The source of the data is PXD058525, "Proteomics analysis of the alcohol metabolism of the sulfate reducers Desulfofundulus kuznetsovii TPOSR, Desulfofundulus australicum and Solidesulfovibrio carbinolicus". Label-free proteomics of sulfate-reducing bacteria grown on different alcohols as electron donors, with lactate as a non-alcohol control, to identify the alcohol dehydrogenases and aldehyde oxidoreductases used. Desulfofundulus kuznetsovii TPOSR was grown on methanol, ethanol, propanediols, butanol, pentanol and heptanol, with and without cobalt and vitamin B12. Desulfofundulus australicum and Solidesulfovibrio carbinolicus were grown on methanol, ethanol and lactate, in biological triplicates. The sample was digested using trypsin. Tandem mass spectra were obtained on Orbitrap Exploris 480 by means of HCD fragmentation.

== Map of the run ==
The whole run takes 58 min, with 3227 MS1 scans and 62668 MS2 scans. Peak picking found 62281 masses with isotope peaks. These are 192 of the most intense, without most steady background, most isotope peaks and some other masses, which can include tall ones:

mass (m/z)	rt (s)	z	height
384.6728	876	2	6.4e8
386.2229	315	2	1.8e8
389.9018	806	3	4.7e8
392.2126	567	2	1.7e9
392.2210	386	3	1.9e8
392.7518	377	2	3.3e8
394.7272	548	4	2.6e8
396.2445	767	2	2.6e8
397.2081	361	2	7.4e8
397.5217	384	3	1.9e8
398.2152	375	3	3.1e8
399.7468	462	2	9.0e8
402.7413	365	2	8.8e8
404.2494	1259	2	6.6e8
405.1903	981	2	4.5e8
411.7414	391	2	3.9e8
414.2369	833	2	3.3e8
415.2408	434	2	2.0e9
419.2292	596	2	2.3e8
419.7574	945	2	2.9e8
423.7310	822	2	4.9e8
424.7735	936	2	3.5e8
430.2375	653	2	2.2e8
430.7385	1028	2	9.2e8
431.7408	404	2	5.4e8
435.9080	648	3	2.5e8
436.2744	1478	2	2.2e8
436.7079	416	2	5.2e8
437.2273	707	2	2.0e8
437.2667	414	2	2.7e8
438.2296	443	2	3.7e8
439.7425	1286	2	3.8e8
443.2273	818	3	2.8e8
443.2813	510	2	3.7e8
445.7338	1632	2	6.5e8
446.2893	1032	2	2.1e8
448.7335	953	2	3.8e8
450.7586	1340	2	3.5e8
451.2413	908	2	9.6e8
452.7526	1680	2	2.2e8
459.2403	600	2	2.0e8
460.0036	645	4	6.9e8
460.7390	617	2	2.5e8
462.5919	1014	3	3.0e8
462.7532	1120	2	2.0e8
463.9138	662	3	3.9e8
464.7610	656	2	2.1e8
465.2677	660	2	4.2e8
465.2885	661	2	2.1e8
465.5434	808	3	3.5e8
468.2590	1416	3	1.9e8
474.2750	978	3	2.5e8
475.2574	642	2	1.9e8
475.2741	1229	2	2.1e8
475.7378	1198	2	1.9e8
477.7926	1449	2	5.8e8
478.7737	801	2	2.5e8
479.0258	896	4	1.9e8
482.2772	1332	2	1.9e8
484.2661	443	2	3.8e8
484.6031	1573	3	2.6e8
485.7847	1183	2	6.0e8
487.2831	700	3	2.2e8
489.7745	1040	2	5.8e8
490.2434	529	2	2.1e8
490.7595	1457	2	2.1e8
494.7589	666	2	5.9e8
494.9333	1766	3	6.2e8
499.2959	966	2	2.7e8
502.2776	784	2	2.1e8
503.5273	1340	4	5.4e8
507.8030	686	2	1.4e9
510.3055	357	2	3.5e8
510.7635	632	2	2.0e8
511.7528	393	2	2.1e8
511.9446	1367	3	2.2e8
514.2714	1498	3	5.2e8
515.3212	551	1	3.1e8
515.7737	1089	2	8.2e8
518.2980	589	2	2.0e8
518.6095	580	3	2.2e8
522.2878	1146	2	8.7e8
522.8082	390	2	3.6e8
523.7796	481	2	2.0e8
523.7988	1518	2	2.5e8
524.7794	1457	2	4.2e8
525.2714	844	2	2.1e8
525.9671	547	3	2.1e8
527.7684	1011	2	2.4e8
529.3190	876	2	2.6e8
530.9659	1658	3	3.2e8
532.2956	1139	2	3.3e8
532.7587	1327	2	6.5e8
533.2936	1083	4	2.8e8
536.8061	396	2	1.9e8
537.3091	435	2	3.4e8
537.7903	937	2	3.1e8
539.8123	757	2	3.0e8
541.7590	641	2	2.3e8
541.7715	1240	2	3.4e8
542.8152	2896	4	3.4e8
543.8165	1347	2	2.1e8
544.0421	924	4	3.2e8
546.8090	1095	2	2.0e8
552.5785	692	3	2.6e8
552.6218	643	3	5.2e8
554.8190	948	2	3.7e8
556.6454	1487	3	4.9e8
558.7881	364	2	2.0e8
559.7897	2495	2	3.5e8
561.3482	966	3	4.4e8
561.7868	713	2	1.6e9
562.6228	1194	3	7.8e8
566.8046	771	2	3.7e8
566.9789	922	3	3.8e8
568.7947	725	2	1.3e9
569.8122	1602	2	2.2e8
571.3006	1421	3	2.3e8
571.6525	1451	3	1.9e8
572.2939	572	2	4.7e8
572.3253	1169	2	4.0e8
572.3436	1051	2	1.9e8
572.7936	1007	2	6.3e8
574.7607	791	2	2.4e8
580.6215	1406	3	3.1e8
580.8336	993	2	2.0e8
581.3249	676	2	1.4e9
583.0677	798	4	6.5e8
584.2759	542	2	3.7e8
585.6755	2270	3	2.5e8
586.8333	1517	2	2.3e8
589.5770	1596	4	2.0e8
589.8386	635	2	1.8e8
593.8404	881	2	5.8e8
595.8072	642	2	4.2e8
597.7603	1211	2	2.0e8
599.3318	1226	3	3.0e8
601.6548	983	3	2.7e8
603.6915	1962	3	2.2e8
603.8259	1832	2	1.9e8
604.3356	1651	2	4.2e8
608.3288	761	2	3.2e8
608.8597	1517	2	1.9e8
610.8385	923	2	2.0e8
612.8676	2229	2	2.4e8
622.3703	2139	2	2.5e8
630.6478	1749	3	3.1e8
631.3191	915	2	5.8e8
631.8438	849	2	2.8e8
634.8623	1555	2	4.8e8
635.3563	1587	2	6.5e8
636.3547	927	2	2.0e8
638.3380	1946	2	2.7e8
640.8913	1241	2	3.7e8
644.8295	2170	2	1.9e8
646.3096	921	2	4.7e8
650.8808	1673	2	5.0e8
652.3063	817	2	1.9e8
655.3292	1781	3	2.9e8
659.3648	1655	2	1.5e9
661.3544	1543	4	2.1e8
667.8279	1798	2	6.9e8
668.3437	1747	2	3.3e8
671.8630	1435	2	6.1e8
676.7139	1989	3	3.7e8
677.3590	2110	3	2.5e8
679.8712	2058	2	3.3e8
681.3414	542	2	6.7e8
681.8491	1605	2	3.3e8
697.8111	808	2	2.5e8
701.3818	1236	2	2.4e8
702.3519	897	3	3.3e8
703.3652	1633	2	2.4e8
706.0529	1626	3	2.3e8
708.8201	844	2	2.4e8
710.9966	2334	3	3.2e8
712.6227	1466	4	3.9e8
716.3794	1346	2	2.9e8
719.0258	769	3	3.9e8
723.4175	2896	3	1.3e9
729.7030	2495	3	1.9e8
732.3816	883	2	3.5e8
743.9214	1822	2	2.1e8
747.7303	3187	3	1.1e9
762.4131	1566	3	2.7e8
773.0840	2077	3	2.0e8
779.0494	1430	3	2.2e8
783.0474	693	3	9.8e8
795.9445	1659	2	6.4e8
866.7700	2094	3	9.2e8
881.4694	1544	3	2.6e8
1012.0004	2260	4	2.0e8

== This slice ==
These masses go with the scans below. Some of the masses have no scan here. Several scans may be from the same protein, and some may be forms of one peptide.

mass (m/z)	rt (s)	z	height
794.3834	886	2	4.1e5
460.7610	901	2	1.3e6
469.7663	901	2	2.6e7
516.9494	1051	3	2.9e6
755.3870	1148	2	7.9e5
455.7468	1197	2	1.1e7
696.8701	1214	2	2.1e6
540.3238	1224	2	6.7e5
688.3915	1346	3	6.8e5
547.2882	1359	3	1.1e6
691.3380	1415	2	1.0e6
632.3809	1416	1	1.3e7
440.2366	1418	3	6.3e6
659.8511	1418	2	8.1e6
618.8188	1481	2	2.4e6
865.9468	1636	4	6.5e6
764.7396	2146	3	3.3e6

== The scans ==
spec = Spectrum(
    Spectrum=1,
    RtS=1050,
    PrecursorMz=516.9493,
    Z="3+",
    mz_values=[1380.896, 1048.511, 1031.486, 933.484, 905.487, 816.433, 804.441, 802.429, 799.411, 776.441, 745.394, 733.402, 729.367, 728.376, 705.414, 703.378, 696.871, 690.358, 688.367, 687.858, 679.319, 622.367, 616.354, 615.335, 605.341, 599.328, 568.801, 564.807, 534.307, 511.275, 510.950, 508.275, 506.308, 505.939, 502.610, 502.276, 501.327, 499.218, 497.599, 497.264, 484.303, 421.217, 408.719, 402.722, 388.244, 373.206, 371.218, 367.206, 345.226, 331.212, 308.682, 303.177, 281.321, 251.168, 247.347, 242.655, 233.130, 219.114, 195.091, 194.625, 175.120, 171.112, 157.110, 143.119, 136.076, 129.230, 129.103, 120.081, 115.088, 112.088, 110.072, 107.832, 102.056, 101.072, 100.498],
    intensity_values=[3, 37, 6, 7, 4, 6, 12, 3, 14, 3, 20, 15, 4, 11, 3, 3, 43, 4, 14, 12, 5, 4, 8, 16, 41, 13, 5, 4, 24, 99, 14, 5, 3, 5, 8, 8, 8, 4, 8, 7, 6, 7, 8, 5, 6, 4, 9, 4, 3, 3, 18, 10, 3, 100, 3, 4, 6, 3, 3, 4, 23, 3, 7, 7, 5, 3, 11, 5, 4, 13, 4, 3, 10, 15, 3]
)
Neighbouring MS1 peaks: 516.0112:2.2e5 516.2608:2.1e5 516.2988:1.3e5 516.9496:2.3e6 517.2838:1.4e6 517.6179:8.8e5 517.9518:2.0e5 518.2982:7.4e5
What each peak is: {"175.120": "y1 +R", "388.244": "y3 +GR", "194.625": "y3 2+", "501.327": "y4 +L", "251.168": "y4 2+", "616.354": "y5 +D", "308.682": "y5 2+", "745.394": "y6 +E", "373.206": "y6 2+", "816.433": "y7 +A", "408.719": "y7 2+", "508.275": "y9 2+ +AQ", "564.807": "y10 2+ +L", "615.335": "y11 2+ +T", "696.871": "y12 2+ +Y", "421.217": "b3 +RYT", "534.307": "b4 +L", "605.341": "b5 +A", "303.177": "b5 2+", "733.402": "b6 +Q", "367.206": "b6 2+", "804.441": "b7 +A", "402.722": "b7 2+", "933.484": "b8 +E", "1048.511": "b9 +D", "687.858": "b12 2+ +LGR", "157.110": "y1-H2O", "371.218": "y3-NH3", "484.303": "y4-NH3", "242.655": "y4-NH3 2+", "599.328": "y5-NH3", "728.376": "y6-NH3", "799.411": "y7-NH3", "1031.486": "b9-NH3", "506.308": "a4", "776.441": "a7", "905.487": "a8", "510.950": "p-H2O 3+", "511.275": "p-NH3 3+", "143.119": "int LG-CO", "171.112": "int LG", "101.072": "Q immonium", "102.056": "E immonium", "112.088": "R-NH3 immonium", "136.076": "Y immonium"}
Sequences that fit:
* RYTLAQAEDLGRR (prob. 0.99)
Protein: Methyltransferase (C3Y92_09650, A0A4V0YQU0, Solidesulfovibrio carbinolicus)

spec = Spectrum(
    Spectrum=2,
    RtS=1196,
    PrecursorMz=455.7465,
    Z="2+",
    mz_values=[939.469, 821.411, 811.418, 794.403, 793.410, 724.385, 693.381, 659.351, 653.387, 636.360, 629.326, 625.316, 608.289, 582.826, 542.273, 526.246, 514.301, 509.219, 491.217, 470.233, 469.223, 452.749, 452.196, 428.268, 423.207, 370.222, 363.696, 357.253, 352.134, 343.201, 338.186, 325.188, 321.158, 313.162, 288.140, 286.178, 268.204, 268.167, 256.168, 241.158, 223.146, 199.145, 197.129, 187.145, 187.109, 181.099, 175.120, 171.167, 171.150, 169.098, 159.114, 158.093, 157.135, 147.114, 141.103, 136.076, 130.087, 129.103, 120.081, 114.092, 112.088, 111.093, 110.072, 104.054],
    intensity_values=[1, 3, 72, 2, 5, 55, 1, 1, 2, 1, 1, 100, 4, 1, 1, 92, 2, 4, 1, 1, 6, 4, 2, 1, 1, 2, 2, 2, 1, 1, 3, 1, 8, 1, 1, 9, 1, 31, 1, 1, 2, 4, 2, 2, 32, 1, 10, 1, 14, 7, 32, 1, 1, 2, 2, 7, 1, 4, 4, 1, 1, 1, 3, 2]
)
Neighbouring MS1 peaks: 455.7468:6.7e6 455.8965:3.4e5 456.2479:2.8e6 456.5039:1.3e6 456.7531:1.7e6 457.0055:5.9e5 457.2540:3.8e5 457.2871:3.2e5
What each peak is: {"175.120": "y1 +R", "338.186": "y2 +Y", "469.223": "y3 +M", "526.246": "y4 +G", "625.316": "y5 +V", "313.162": "y5 2+", "724.385": "y6 +V", "811.418": "y7 +S", "187.109": "b2 +VS", "286.178": "b3 +V", "158.093": "y1-NH3", "321.158": "y2-NH3", "452.196": "y3-NH3", "509.219": "y4-NH3", "608.289": "y5-NH3", "793.410": "y7-H2O", "169.098": "b2-H2O", "268.167": "b3-H2O", "159.114": "a2", "171.150": "int VV-CO", "199.145": "int VV", "256.168": "int VVG", "288.140": "int VGM", "343.201": "int SVVG", "352.134": "int GMY", "104.054": "M immonium", "112.088": "R-NH3 immonium", "136.076": "Y immonium"}
Sequences that fit:
* VSVVGMYR (prob. 0.99)
Protein: Uracil phosphoribosyltransferase (upp, A0A4P6HPT2, Solidesulfovibrio carbinolicus)

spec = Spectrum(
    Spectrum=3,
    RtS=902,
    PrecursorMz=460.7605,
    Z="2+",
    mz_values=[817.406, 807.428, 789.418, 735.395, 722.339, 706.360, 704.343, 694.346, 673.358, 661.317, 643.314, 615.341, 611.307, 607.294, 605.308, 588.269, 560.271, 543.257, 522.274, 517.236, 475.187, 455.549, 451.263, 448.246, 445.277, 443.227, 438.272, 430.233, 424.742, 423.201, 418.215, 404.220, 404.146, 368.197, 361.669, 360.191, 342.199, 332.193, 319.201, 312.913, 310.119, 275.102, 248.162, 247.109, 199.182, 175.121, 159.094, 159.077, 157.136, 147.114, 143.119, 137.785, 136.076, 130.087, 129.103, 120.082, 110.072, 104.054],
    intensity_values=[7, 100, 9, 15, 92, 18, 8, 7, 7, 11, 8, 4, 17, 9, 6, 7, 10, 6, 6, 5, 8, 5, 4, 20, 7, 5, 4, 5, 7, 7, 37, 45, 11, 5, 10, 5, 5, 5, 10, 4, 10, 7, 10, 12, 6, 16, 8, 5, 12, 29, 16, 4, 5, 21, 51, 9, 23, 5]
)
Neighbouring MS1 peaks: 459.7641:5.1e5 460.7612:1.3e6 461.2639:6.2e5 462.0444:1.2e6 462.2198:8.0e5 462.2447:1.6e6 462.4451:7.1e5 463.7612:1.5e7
What each peak is: {"147.114": "y1 +K", "248.162": "y2 +T", "319.201": "y3 +A", "448.246": "y4 +E", "611.307": "y5 +Y", "694.346": "y6 +T[Dehydrated]", "807.428": "y7 +L", "404.220": "y7 2+", "673.358": "b6", "129.103": "y1-H2O", "130.087": "y1-NH3", "430.233": "y4-H2O", "789.418": "y7-H2O", "199.182": "a2", "136.076": "Y immonium"}
Sequences that fit:
* LLT[Dehydrated]YEATK (prob. 0.90)
Protein: Uracil phosphoribosyltransferase (upp, A0A4P6HPT2, Solidesulfovibrio carbinolicus)

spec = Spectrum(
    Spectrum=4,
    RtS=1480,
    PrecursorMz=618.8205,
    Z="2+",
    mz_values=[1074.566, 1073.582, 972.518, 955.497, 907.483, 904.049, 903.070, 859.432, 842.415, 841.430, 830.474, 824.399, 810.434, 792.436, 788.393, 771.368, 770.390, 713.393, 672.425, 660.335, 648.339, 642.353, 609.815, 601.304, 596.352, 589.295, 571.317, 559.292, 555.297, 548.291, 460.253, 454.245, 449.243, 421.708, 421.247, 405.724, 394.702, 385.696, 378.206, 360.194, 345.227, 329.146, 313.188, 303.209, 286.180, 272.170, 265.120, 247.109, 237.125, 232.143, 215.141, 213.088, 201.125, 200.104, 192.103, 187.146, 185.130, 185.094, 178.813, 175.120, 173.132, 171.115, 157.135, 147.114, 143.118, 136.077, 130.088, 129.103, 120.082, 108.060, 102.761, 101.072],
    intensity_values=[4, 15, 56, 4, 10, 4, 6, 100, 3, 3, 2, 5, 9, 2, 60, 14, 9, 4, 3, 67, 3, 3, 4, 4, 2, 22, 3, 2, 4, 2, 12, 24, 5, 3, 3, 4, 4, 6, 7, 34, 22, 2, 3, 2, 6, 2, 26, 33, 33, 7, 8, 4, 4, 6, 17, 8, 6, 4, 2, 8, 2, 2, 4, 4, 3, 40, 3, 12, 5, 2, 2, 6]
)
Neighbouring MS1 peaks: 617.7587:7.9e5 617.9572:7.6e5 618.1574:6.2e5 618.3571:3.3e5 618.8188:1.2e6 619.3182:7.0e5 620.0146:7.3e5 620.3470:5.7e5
What each peak is: {"175.120": "y1 +R", "232.143": "y2 +G", "345.227": "y3 +L", "460.253": "y4 +D", "589.295": "y5 +E", "660.335": "y6 +A", "788.393": "y7 +Q", "394.702": "y7 2+", "859.432": "y8 +A", "972.518": "y9 +L", "265.120": "b2 +YT", "378.206": "b3 +L", "449.243": "b4 +A", "648.339": "b6 +QA", "770.390": "y7-H2O", "771.368": "y7-NH3", "385.696": "y7-H2O 2+", "841.430": "y8-H2O", "842.415": "y8-NH3", "421.708": "y8-NH3 2+", "955.497": "y9-NH3", "247.109": "b2-H2O", "360.194": "b3-H2O", "559.292": "b5-H2O", "237.125": "a2", "421.247": "a4", "609.815": "p-H2O 2+", "143.118": "int LG-CO", "157.135": "int LA-CO", "171.115": "int LG", "185.130": "int LA", "187.146": "int TL-CO", "200.104": "int AQ", "215.141": "int TL", "286.180": "int TLA", "313.188": "int LAQ", "329.146": "int QAE", "101.072": "Q immonium", "136.077": "Y immonium"}
Sequences that fit:
* YTLAQAEDLGR (prob. 0.99)
Protein: Methyltransferase (C3Y92_09650, A0A4V0YQU0, Solidesulfovibrio carbinolicus)

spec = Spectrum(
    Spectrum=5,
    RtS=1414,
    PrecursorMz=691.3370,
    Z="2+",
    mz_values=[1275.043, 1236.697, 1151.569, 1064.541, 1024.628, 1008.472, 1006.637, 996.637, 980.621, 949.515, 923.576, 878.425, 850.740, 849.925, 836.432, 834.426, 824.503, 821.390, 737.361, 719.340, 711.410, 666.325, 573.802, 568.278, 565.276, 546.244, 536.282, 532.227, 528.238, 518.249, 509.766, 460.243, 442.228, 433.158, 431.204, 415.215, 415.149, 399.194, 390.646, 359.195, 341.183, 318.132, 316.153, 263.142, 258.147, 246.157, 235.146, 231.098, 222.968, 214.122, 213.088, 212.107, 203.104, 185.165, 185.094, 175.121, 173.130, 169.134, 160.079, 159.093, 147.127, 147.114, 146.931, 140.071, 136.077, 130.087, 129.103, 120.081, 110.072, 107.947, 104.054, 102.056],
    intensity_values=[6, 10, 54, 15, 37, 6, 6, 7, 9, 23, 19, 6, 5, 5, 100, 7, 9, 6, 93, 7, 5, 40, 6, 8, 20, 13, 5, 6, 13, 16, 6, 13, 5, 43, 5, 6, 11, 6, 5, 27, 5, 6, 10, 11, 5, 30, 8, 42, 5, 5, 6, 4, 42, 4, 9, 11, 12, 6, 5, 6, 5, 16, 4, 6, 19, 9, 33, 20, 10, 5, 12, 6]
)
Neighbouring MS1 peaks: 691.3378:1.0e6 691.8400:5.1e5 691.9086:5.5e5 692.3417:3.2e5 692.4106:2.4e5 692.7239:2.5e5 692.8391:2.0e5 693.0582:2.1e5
What each peak is: {"175.121": "y1 +R", "246.157": "y2 +A", "565.276": "y5 +GFD", "666.325": "y6 +T", "737.361": "y7 +A", "836.432": "y8 +V", "949.515": "y9 +I", "1064.541": "y10 +D", "1151.569": "y11 +S", "231.098": "b2 +TE", "318.132": "b3 +S", "433.158": "b4 +D", "546.244": "b5 +I", "213.088": "b2-H2O", "415.149": "b4-H2O", "528.238": "b5-H2O", "203.104": "a2", "518.249": "a5", "316.153": "int SDI", "102.056": "E immonium", "120.081": "F immonium"}
Sequences that fit:
* TESDIVATGFDAR (prob. 0.99)
Protein: Methyltransferase (C3Y92_09650, A0A4V0YQU0, Solidesulfovibrio carbinolicus)

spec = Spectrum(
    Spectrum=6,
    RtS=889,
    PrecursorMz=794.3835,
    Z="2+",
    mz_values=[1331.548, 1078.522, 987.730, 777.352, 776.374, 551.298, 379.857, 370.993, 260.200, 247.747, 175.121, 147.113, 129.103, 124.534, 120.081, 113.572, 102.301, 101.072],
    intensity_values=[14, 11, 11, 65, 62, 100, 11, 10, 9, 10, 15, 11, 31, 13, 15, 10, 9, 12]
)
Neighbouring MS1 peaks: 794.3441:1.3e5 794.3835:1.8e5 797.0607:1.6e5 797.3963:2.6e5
What each peak is: no ion series assigned
Sequences that fit: no reliable match

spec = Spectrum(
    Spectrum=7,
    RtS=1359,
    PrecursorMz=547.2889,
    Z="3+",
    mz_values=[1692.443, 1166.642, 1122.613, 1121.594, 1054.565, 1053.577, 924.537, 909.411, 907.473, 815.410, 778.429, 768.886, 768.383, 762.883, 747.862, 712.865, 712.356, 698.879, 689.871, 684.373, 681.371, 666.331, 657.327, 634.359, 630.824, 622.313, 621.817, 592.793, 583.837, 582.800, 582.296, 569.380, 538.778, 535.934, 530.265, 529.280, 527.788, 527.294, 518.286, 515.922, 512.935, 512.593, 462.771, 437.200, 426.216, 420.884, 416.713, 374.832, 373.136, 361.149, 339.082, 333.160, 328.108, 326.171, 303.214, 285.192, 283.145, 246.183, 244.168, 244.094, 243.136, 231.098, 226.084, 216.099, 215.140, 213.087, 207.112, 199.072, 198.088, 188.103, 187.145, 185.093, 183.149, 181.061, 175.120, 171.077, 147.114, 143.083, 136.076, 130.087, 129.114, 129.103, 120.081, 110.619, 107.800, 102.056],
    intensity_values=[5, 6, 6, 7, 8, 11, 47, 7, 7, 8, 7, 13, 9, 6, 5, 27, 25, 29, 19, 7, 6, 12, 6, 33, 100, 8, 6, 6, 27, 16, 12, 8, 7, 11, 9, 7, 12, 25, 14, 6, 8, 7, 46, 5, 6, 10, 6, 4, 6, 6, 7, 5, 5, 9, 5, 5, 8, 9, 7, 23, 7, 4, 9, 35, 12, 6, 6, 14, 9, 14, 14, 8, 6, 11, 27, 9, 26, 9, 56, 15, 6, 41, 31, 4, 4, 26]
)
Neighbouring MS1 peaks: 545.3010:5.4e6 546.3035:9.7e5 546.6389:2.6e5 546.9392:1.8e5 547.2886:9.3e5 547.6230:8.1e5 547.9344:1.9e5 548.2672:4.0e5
What each peak is: {"147.114": "y1 +K", "246.183": "y2 +V", "924.537": "y7", "462.771": "y7 2+", "1053.577": "y8 +E", "527.294": "y8 2+", "583.837": "y9 2+ +L", "634.359": "y10 2+ +T", "698.879": "y11 2+ +E", "244.094": "b2 +NE", "373.136": "b3 +E", "129.103": "y1-H2O", "130.087": "y1-NH3", "518.286": "y8-H2O 2+", "689.871": "y11-H2O 2+", "226.084": "b2-H2O", "216.099": "a2", "326.171": "int EPV", "778.429": "int PVRYYV", "102.056": "E immonium", "129.114": "R immonium", "136.076": "Y immonium"}
Sequences that fit:
* NEETLEPVRYYVK (prob. 0.99)
Protein: Uracil phosphoribosyltransferase (upp, A0A4P6HPT2, Solidesulfovibrio carbinolicus)

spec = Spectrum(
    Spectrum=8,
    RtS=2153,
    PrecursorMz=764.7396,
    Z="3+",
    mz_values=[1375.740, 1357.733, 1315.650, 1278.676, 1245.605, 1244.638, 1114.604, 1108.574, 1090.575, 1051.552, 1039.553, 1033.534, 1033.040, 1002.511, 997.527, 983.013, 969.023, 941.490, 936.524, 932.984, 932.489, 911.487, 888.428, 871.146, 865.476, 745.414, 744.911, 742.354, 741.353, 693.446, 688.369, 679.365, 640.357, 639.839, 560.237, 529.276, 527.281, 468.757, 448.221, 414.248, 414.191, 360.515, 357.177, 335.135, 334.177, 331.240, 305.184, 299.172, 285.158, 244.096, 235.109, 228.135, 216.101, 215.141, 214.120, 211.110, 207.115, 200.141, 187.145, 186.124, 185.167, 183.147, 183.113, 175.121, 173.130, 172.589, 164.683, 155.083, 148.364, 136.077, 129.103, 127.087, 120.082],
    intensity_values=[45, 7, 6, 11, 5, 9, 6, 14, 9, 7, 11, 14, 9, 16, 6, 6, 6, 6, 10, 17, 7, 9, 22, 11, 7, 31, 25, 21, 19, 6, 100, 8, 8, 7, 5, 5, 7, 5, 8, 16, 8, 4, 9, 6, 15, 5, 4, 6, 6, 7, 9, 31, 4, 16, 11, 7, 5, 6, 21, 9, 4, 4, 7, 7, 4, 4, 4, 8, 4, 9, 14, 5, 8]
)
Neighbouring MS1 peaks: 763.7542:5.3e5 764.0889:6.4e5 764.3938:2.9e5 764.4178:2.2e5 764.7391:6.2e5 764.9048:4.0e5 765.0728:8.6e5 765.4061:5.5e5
What each peak is: {"305.184": "y3 +GTK", "693.446": "y6 +KIF", "865.476": "y8 +GD", "936.524": "y9 +A", "468.757": "y9 2+", "1051.552": "y10 +D", "1108.574": "y11 +G", "1278.676": "y13 +GL", "639.839": "y13 2+", "1375.740": "y14 +P", "688.369": "y14 2+", "744.911": "y15 2+ +L", "911.487": "y18 2+ +GYI", "1033.040": "y20 2+ +EN", "228.135": "b2 +LN", "357.177": "b3 +E", "129.103": "y1-H2O", "1033.534": "y10-H2O", "1090.575": "y11-H2O", "1357.733": "y14-H2O", "679.365": "y14-H2O 2+", "211.110": "b2-NH3", "200.141": "a2", "127.087": "int PG-CO", "155.083": "int PG", "216.101": "int NE-CO", "244.096": "int NE", "334.177": "int GYI", "335.135": "int NGY", "448.221": "int NGYI", "120.082": "F immonium", "136.077": "Y immonium", "745.414": "y15 2+ iso1"}
Sequences that fit:
* LNENGYILPGLGDAGDKIFGTK (prob. 0.99)
Protein: Uracil phosphoribosyltransferase (upp, A0A4P6HPT2, Solidesulfovibrio carbinolicus)
Probable second peptide in the scan: NVAELLFPDDPAAR (2+), giving y1 175.121, b2 214.120, b3 285.158, y4 414.248, y5 529.276, y7 741.353, y8 888.428

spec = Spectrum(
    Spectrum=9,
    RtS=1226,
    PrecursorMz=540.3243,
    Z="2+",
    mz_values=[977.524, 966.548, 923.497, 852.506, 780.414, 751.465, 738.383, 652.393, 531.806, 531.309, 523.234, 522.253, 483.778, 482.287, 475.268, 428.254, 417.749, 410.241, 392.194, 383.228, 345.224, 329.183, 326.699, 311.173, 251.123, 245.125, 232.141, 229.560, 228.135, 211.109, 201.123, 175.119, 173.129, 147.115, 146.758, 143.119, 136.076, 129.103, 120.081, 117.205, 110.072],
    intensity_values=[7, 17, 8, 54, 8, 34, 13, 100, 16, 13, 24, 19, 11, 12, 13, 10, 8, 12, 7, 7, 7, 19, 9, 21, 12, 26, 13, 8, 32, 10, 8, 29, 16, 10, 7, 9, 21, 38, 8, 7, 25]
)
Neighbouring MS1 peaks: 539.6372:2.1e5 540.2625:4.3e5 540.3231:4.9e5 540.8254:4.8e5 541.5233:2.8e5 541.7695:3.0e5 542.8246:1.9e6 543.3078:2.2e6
What each peak is: {"175.119": "y1 +R", "232.141": "y2 +G", "345.224": "y3 +L", "482.287": "y4 +H", "652.393": "y6 +LG", "326.699": "y6 2+", "751.465": "y7 +V", "852.506": "y8 +T", "966.548": "y9 +N", "483.778": "y9 2+", "228.135": "b2 +LN", "329.183": "b3 +T", "428.254": "b4 +V", "417.749": "y8-H2O 2+", "475.268": "y9-NH3 2+", "211.109": "b2-NH3", "311.173": "b3-H2O", "410.241": "b4-H2O", "531.309": "p-H2O 2+", "531.806": "p-NH3 2+", "173.129": "int TV-CO", "201.123": "int TV", "110.072": "H immonium"}
Sequences that fit:
* LNTVLGHLGR (prob. 0.99)
Protein: Methyltransferase (C3Y92_09650, A0A4V0YQU0, Solidesulfovibrio carbinolicus)

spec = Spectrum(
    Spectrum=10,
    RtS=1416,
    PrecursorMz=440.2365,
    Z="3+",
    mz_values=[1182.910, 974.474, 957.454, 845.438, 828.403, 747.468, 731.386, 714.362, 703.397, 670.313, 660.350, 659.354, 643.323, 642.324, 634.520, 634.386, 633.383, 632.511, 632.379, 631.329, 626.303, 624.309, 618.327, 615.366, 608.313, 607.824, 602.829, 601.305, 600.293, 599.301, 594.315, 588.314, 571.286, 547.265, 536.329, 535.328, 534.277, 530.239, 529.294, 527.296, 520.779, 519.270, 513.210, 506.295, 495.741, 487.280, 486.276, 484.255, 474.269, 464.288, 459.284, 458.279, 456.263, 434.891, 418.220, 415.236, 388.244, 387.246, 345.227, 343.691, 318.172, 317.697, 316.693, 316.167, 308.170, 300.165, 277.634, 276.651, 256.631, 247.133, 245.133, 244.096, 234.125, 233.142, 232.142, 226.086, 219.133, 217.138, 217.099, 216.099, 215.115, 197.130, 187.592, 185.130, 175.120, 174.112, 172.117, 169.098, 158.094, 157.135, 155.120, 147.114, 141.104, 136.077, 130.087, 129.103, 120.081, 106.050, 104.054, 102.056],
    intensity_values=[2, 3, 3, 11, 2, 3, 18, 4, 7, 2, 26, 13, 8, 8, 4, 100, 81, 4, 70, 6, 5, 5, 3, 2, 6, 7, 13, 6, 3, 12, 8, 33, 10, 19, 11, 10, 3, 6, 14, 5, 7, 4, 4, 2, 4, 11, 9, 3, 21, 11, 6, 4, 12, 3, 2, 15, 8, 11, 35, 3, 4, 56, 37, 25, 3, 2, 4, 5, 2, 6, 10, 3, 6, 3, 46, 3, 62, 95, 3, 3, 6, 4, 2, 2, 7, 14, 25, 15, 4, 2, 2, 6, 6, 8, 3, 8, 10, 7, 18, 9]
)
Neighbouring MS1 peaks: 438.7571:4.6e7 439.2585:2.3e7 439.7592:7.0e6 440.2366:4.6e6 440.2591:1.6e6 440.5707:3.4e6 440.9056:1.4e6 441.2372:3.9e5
What each peak is: {"175.120": "y1 +R", "232.142": "y2 +G", "345.227": "y3 +I", "474.269": "y4 +E", "588.314": "y5 +N", "659.354": "y6 +A", "529.294": "y9 2+ +REL", "602.829": "y10 2+ +F", "418.220": "b3 +NFR", "547.265": "b4 +E", "660.350": "b5 +L", "731.386": "b6 +A", "845.438": "b7 +N", "974.474": "b8 +E", "158.094": "y1-NH3", "215.115": "y2-NH3", "456.263": "y4-H2O", "571.286": "y5-NH3", "642.324": "y6-NH3", "520.779": "y9-NH3 2+", "594.315": "y10-NH3 2+", "530.239": "b4-NH3", "643.323": "b5-NH3", "714.362": "b6-NH3", "828.403": "b7-NH3", "957.454": "b8-NH3", "234.125": "a2", "519.270": "a4", "703.397": "a6", "102.056": "E immonium", "120.081": "F immonium"}
Sequences that fit:
* NFRELANEIGR (prob. 0.99)
Protein: Uracil phosphoribosyltransferase (upp, A0A4P6HPT2, Solidesulfovibrio carbinolicus)

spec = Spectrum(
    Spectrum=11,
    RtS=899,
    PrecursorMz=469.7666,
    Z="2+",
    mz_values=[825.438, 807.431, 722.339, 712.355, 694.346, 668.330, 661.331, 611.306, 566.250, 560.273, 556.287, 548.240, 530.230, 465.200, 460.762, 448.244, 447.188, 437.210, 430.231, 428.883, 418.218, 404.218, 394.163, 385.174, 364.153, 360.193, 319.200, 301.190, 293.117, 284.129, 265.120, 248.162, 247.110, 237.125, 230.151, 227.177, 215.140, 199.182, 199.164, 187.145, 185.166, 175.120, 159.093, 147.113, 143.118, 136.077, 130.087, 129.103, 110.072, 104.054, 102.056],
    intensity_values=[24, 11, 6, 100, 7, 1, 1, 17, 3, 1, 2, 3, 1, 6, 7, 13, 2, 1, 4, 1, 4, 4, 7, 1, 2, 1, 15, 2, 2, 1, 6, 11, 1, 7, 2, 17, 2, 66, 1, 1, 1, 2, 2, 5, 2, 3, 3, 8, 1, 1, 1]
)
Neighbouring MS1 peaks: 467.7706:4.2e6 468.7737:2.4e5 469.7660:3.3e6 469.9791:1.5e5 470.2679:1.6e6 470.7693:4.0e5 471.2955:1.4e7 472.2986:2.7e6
Compared with scan 3, this peptide measures about 18.01 Da heavier. Recurring here: that scan's y1, y2, y3, y4 and y5. Moved by the same mass: that scan's y6 to 712.355, y7 to 825.438.
What each peak is: {"147.113": "y1 +K", "248.162": "y2 +T", "319.200": "y3 +A", "448.244": "y4 +E", "611.306": "y5 +Y", "712.355": "y6 +T", "825.438": "y7 +L", "227.177": "b2 +LL", "129.103": "y1-H2O", "130.087": "y1-NH3", "230.151": "y2-H2O", "301.190": "y3-H2O", "430.231": "y4-H2O", "694.346": "y6-H2O", "807.431": "y7-H2O", "404.218": "y7-H2O 2+", "199.182": "a2", "460.762": "p-H2O 2+", "187.145": "int LT-CO", "215.140": "int LT", "237.125": "int TY-CO", "247.110": "int TY-H2O", "265.120": "int TY", "293.117": "int YE", "364.153": "int YEA", "394.163": "int TYE", "465.200": "int TYEA", "102.056": "E immonium", "136.077": "Y immonium"}
Sequences that fit:
* LLTYEATK (prob. 0.99)
Protein: Uracil phosphoribosyltransferase (upp, A0A4P6HPT2, Solidesulfovibrio carbinolicus)

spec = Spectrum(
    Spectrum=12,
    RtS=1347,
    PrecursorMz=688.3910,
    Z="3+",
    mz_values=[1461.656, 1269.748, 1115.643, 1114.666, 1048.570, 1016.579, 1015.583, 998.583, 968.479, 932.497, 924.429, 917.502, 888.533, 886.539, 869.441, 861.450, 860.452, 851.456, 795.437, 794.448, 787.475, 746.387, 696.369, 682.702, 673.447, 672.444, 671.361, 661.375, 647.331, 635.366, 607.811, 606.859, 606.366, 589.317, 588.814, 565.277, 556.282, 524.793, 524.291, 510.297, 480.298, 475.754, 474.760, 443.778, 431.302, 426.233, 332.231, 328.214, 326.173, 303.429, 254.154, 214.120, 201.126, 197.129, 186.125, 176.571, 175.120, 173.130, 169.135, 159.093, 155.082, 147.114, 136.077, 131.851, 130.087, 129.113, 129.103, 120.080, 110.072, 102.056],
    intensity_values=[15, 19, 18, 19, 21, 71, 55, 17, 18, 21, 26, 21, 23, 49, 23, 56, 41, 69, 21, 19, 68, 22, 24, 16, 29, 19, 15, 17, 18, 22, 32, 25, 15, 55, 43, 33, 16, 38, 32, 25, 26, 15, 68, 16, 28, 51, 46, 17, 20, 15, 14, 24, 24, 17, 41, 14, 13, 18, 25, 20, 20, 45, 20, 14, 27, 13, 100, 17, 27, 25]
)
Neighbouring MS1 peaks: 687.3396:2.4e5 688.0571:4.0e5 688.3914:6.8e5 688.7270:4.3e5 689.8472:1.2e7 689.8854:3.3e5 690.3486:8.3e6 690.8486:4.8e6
What each peak is: {"147.114": "y1 +K", "332.231": "y3 +GK", "431.302": "y4 +V", "672.444": "y6 +QI", "787.475": "y7 +D", "886.539": "y8 +V", "443.778": "y8 2+", "1015.583": "y9 +E", "1114.666": "y10 +V", "606.366": "y11 2+ +P", "480.298": "b4", "794.448": "b7 +GWA", "851.456": "b8 +G", "426.233": "b8 2+", "474.760": "b9 2+ +P", "524.291": "b10 2+ +V", "588.814": "b11 2+ +E", "129.103": "y1-H2O", "130.087": "y1-NH3", "328.214": "y6-NH3 2+", "661.375": "y13-H2O 2+", "326.173": "int PVE", "102.056": "E immonium", "110.072": "H immonium", "159.093": "W immonium", "524.793": "b10 2+ iso1", "589.317": "b11 2+ iso1", "673.447": "y6 iso1", "1016.579": "y9 iso1"}
Sequences that fit:
* KTIHGWAGPVEVDQIVGKK via the M+1 peak (prob. 0.99)
Protein: Uracil phosphoribosyltransferase (upp, A0A4P6HPT2, Solidesulfovibrio carbinolicus)

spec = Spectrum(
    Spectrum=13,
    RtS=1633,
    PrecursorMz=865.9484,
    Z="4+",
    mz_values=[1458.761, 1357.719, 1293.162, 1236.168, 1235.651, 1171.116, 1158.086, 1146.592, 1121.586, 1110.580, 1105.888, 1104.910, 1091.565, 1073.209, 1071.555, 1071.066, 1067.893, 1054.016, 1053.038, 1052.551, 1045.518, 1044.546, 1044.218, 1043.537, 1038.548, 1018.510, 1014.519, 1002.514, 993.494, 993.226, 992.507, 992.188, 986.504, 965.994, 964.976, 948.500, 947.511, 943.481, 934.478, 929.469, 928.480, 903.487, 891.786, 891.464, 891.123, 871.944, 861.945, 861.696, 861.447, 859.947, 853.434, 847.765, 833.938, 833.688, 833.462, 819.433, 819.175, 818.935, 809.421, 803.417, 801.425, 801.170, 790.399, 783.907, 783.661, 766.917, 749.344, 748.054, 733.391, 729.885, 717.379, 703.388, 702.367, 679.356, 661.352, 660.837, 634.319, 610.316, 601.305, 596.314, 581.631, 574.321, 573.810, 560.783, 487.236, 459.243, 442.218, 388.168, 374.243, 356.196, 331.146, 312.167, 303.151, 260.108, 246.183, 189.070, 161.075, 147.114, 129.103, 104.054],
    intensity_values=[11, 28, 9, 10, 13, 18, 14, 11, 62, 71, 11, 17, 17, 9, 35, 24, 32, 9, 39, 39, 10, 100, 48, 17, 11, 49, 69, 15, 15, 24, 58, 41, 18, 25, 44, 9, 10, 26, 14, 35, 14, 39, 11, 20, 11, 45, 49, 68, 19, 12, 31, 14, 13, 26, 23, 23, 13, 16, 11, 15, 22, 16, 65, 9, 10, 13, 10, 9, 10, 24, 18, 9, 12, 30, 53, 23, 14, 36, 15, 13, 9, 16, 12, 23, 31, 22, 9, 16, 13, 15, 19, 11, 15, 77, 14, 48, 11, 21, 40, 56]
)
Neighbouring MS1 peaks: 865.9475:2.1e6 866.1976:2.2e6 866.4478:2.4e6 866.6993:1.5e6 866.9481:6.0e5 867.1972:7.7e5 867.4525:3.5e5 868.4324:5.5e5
What each peak is: no ion series assigned
Sequences that fit: none found

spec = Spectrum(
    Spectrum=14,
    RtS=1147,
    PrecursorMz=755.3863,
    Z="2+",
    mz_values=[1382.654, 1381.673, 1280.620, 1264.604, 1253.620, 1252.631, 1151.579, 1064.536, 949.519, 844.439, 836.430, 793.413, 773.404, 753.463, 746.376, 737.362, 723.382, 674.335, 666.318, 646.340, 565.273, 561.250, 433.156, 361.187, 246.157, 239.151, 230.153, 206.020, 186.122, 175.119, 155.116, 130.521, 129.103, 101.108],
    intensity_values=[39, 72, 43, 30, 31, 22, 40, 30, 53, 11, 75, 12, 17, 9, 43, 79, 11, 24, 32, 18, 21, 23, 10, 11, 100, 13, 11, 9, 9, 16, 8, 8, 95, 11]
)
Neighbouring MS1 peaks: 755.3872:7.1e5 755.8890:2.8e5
Against scan 5, this peptide measures about 128.10 Da heavier. The peaks in common include that scan's y2, y5, y6, y7, y8, y9, y10 and y11. Shifted by that mass: that scan's b4 to 561.250 (b5 here), b5 to 674.335 (b6 here).
What each peak is: {"175.119": "y1 +R", "246.157": "y2 +A", "361.187": "y3 +D", "565.273": "y5 +GF", "666.318": "y6 +T", "737.362": "y7 +A", "836.430": "y8 +V", "949.519": "y9 +I", "1064.536": "y10 +D", "1151.579": "y11 +S", "1280.620": "y12 +E", "1381.673": "y13 +T", "230.153": "b2 +KT", "561.250": "b5 +ESD", "674.335": "b6 +I", "773.404": "b7 +V", "844.439": "b8 +A", "1264.604": "b12", "101.108": "a1", "646.340": "a6", "746.376": "p-H2O 2+", "433.156": "int TESD"}
Sequences that fit:
* KTESDIVATGFDAR (prob. 0.99)
Protein: Methyltransferase (C3Y92_09650, A0A4V0YQU0, Solidesulfovibrio carbinolicus)

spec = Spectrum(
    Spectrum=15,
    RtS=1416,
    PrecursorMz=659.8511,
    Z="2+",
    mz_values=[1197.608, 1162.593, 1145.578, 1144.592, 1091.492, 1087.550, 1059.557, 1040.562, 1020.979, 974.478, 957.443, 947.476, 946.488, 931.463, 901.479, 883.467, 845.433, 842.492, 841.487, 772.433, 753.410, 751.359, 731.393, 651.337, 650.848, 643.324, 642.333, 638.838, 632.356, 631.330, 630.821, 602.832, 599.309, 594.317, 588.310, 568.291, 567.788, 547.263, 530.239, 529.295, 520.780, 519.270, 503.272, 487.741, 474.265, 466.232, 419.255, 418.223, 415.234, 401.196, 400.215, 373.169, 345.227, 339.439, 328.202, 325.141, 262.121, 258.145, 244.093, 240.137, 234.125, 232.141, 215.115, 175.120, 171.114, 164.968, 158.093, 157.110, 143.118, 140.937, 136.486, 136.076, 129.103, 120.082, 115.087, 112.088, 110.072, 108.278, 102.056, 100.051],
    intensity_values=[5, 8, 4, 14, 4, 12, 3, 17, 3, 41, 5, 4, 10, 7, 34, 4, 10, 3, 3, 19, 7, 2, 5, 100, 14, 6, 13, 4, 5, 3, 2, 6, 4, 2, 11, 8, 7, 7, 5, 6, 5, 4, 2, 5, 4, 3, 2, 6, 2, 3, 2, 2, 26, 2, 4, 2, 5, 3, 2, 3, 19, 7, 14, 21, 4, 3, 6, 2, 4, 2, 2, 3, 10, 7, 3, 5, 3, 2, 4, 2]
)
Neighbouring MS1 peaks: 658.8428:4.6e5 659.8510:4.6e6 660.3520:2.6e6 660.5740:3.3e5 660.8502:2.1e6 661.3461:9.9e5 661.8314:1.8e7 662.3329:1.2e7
Same neutral mass as scan 10, in a different charge state and at about the same time. Recurring here: scan 10's b8, y1, y2, y3, y4, y5, y9 2+ and y10 2+.
What each peak is: {"175.120": "y1 +R", "232.141": "y2 +G", "345.227": "y3 +I", "474.265": "y4 +E", "588.310": "y5 +N", "772.433": "y7 +LA", "901.479": "y8 +E", "529.295": "y9 2+ +R", "602.832": "y10 2+ +F", "262.121": "b2 +NF", "418.223": "b3 +R", "547.263": "b4 +E", "731.393": "b6 +LA", "845.433": "b7 +N", "974.478": "b8 +E", "487.741": "b8 2+", "1087.550": "b9 +I", "1144.592": "b10 +G", "157.110": "y1-H2O", "158.093": "y1-NH3", "215.115": "y2-NH3", "328.202": "y3-NH3", "883.467": "y8-H2O", "1040.562": "y9-NH3", "520.780": "y9-NH3 2+", "594.317": "y10-NH3 2+", "400.215": "b3-H2O", "401.196": "b3-NH3", "530.239": "b4-NH3", "642.333": "b5-H2O", "643.324": "b5-NH3", "957.443": "b8-NH3", "234.125": "a2", "519.270": "a4", "650.848": "p-H2O 2+", "651.337": "p-NH3 2+", "143.118": "int IG-CO", "171.114": "int IG", "244.093": "int NE", "102.056": "E immonium", "112.088": "R-NH3 immonium", "120.082": "F immonium"}
Sequences that fit:
* NFRELANEIGR (prob. 0.99)
Protein: Uracil phosphoribosyltransferase (upp, A0A4P6HPT2, Solidesulfovibrio carbinolicus)

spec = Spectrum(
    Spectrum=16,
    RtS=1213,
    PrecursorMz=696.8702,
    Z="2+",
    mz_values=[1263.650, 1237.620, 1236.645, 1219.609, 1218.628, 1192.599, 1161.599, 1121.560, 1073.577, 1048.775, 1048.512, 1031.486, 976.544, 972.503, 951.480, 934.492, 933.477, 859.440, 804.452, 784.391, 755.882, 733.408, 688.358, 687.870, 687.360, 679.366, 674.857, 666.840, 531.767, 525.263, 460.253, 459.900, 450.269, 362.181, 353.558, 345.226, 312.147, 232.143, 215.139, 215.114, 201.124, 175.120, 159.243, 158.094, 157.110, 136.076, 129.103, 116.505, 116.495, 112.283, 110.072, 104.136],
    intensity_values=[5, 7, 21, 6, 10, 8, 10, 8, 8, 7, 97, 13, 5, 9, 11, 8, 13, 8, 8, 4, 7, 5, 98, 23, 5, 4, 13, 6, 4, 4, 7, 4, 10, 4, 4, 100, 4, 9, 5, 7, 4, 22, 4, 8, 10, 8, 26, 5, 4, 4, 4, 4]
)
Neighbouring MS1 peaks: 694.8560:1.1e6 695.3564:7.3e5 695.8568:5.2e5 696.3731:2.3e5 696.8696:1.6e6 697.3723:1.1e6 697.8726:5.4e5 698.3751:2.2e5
Compared with scan 4, the neutral mass is about 156.10 Da heavier. Recurring here: scan 4's y1, y2, y3, y4, y8 and y9. Moved by the same mass: scan 4's b6 to 804.452 (b7 here).
What each peak is: {"175.120": "y1 +R", "232.143": "y2 +G", "345.226": "y3 +L", "460.253": "y4 +D", "859.440": "y8", "972.503": "y9 +L", "1073.577": "y10 +T", "1236.645": "y11 +Y", "733.408": "b6", "804.452": "b7 +A", "933.477": "b8 +E", "1048.512": "b9 +D", "1161.599": "b10 +L", "1218.628": "b11 +G", "157.110": "y1-H2O", "158.094": "y1-NH3", "215.114": "y2-NH3", "1219.609": "y11-NH3", "1031.486": "b9-NH3", "687.870": "p-H2O 2+", "688.358": "p-NH3 2+", "215.139": "int TL", "136.076": "Y immonium"}
Sequences that fit:
* RYTLAQAEDLGR (prob. 0.99)
Protein: Methyltransferase (C3Y92_09650, A0A4V0YQU0, Solidesulfovibrio carbinolicus)

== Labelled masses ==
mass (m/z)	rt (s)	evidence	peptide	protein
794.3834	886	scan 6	unknown	-
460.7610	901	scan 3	LLT[Dehydrated]YEATK	upp
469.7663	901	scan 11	LLTYEATK	upp
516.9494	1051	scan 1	RYTLAQAEDLGRR	Methyltransferase (A0A4V0YQU0)
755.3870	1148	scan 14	KTESDIVATGFDAR	Methyltransferase (A0A4V0YQU0)
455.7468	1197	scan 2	VSVVGMYR	upp
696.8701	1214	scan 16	RYTLAQAEDLGR	Methyltransferase (A0A4V0YQU0)
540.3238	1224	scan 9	LNTVLGHLGR	Methyltransferase (A0A4V0YQU0)
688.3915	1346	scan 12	KTIHGWAGPVEVDQIVGKK via the M+1 peak	upp
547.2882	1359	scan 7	NEETLEPVRYYVK	upp
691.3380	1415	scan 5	TESDIVATGFDAR	Methyltransferase (A0A4V0YQU0)
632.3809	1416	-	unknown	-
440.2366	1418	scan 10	NFRELANEIGR	upp
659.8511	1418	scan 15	NFRELANEIGR	upp
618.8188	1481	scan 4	YTLAQAEDLGR	Methyltransferase (A0A4V0YQU0)
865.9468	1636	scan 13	unknown	-
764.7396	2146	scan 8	LNENGYILPGLGDAGDKIFGTK	upp

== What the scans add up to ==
- Scans 1, 4, 5, 9, 14 and 16: 6 peptides of Methyltransferase (C3Y92_09650, A0A4V0YQU0, Solidesulfovibrio carbinolicus). These scans cover residues 164-176, 206-219 and 223-232 of its 253 residues.
- Scans 2, 3, 7, 8, 10, 11, 12 and 15: 6 peptides of Uracil phosphoribosyltransferase (upp, A0A4P6HPT2, Solidesulfovibrio carbinolicus). These scans cover residues 27-45, 52-70, 96-116 and 187-208 of its 208 residues.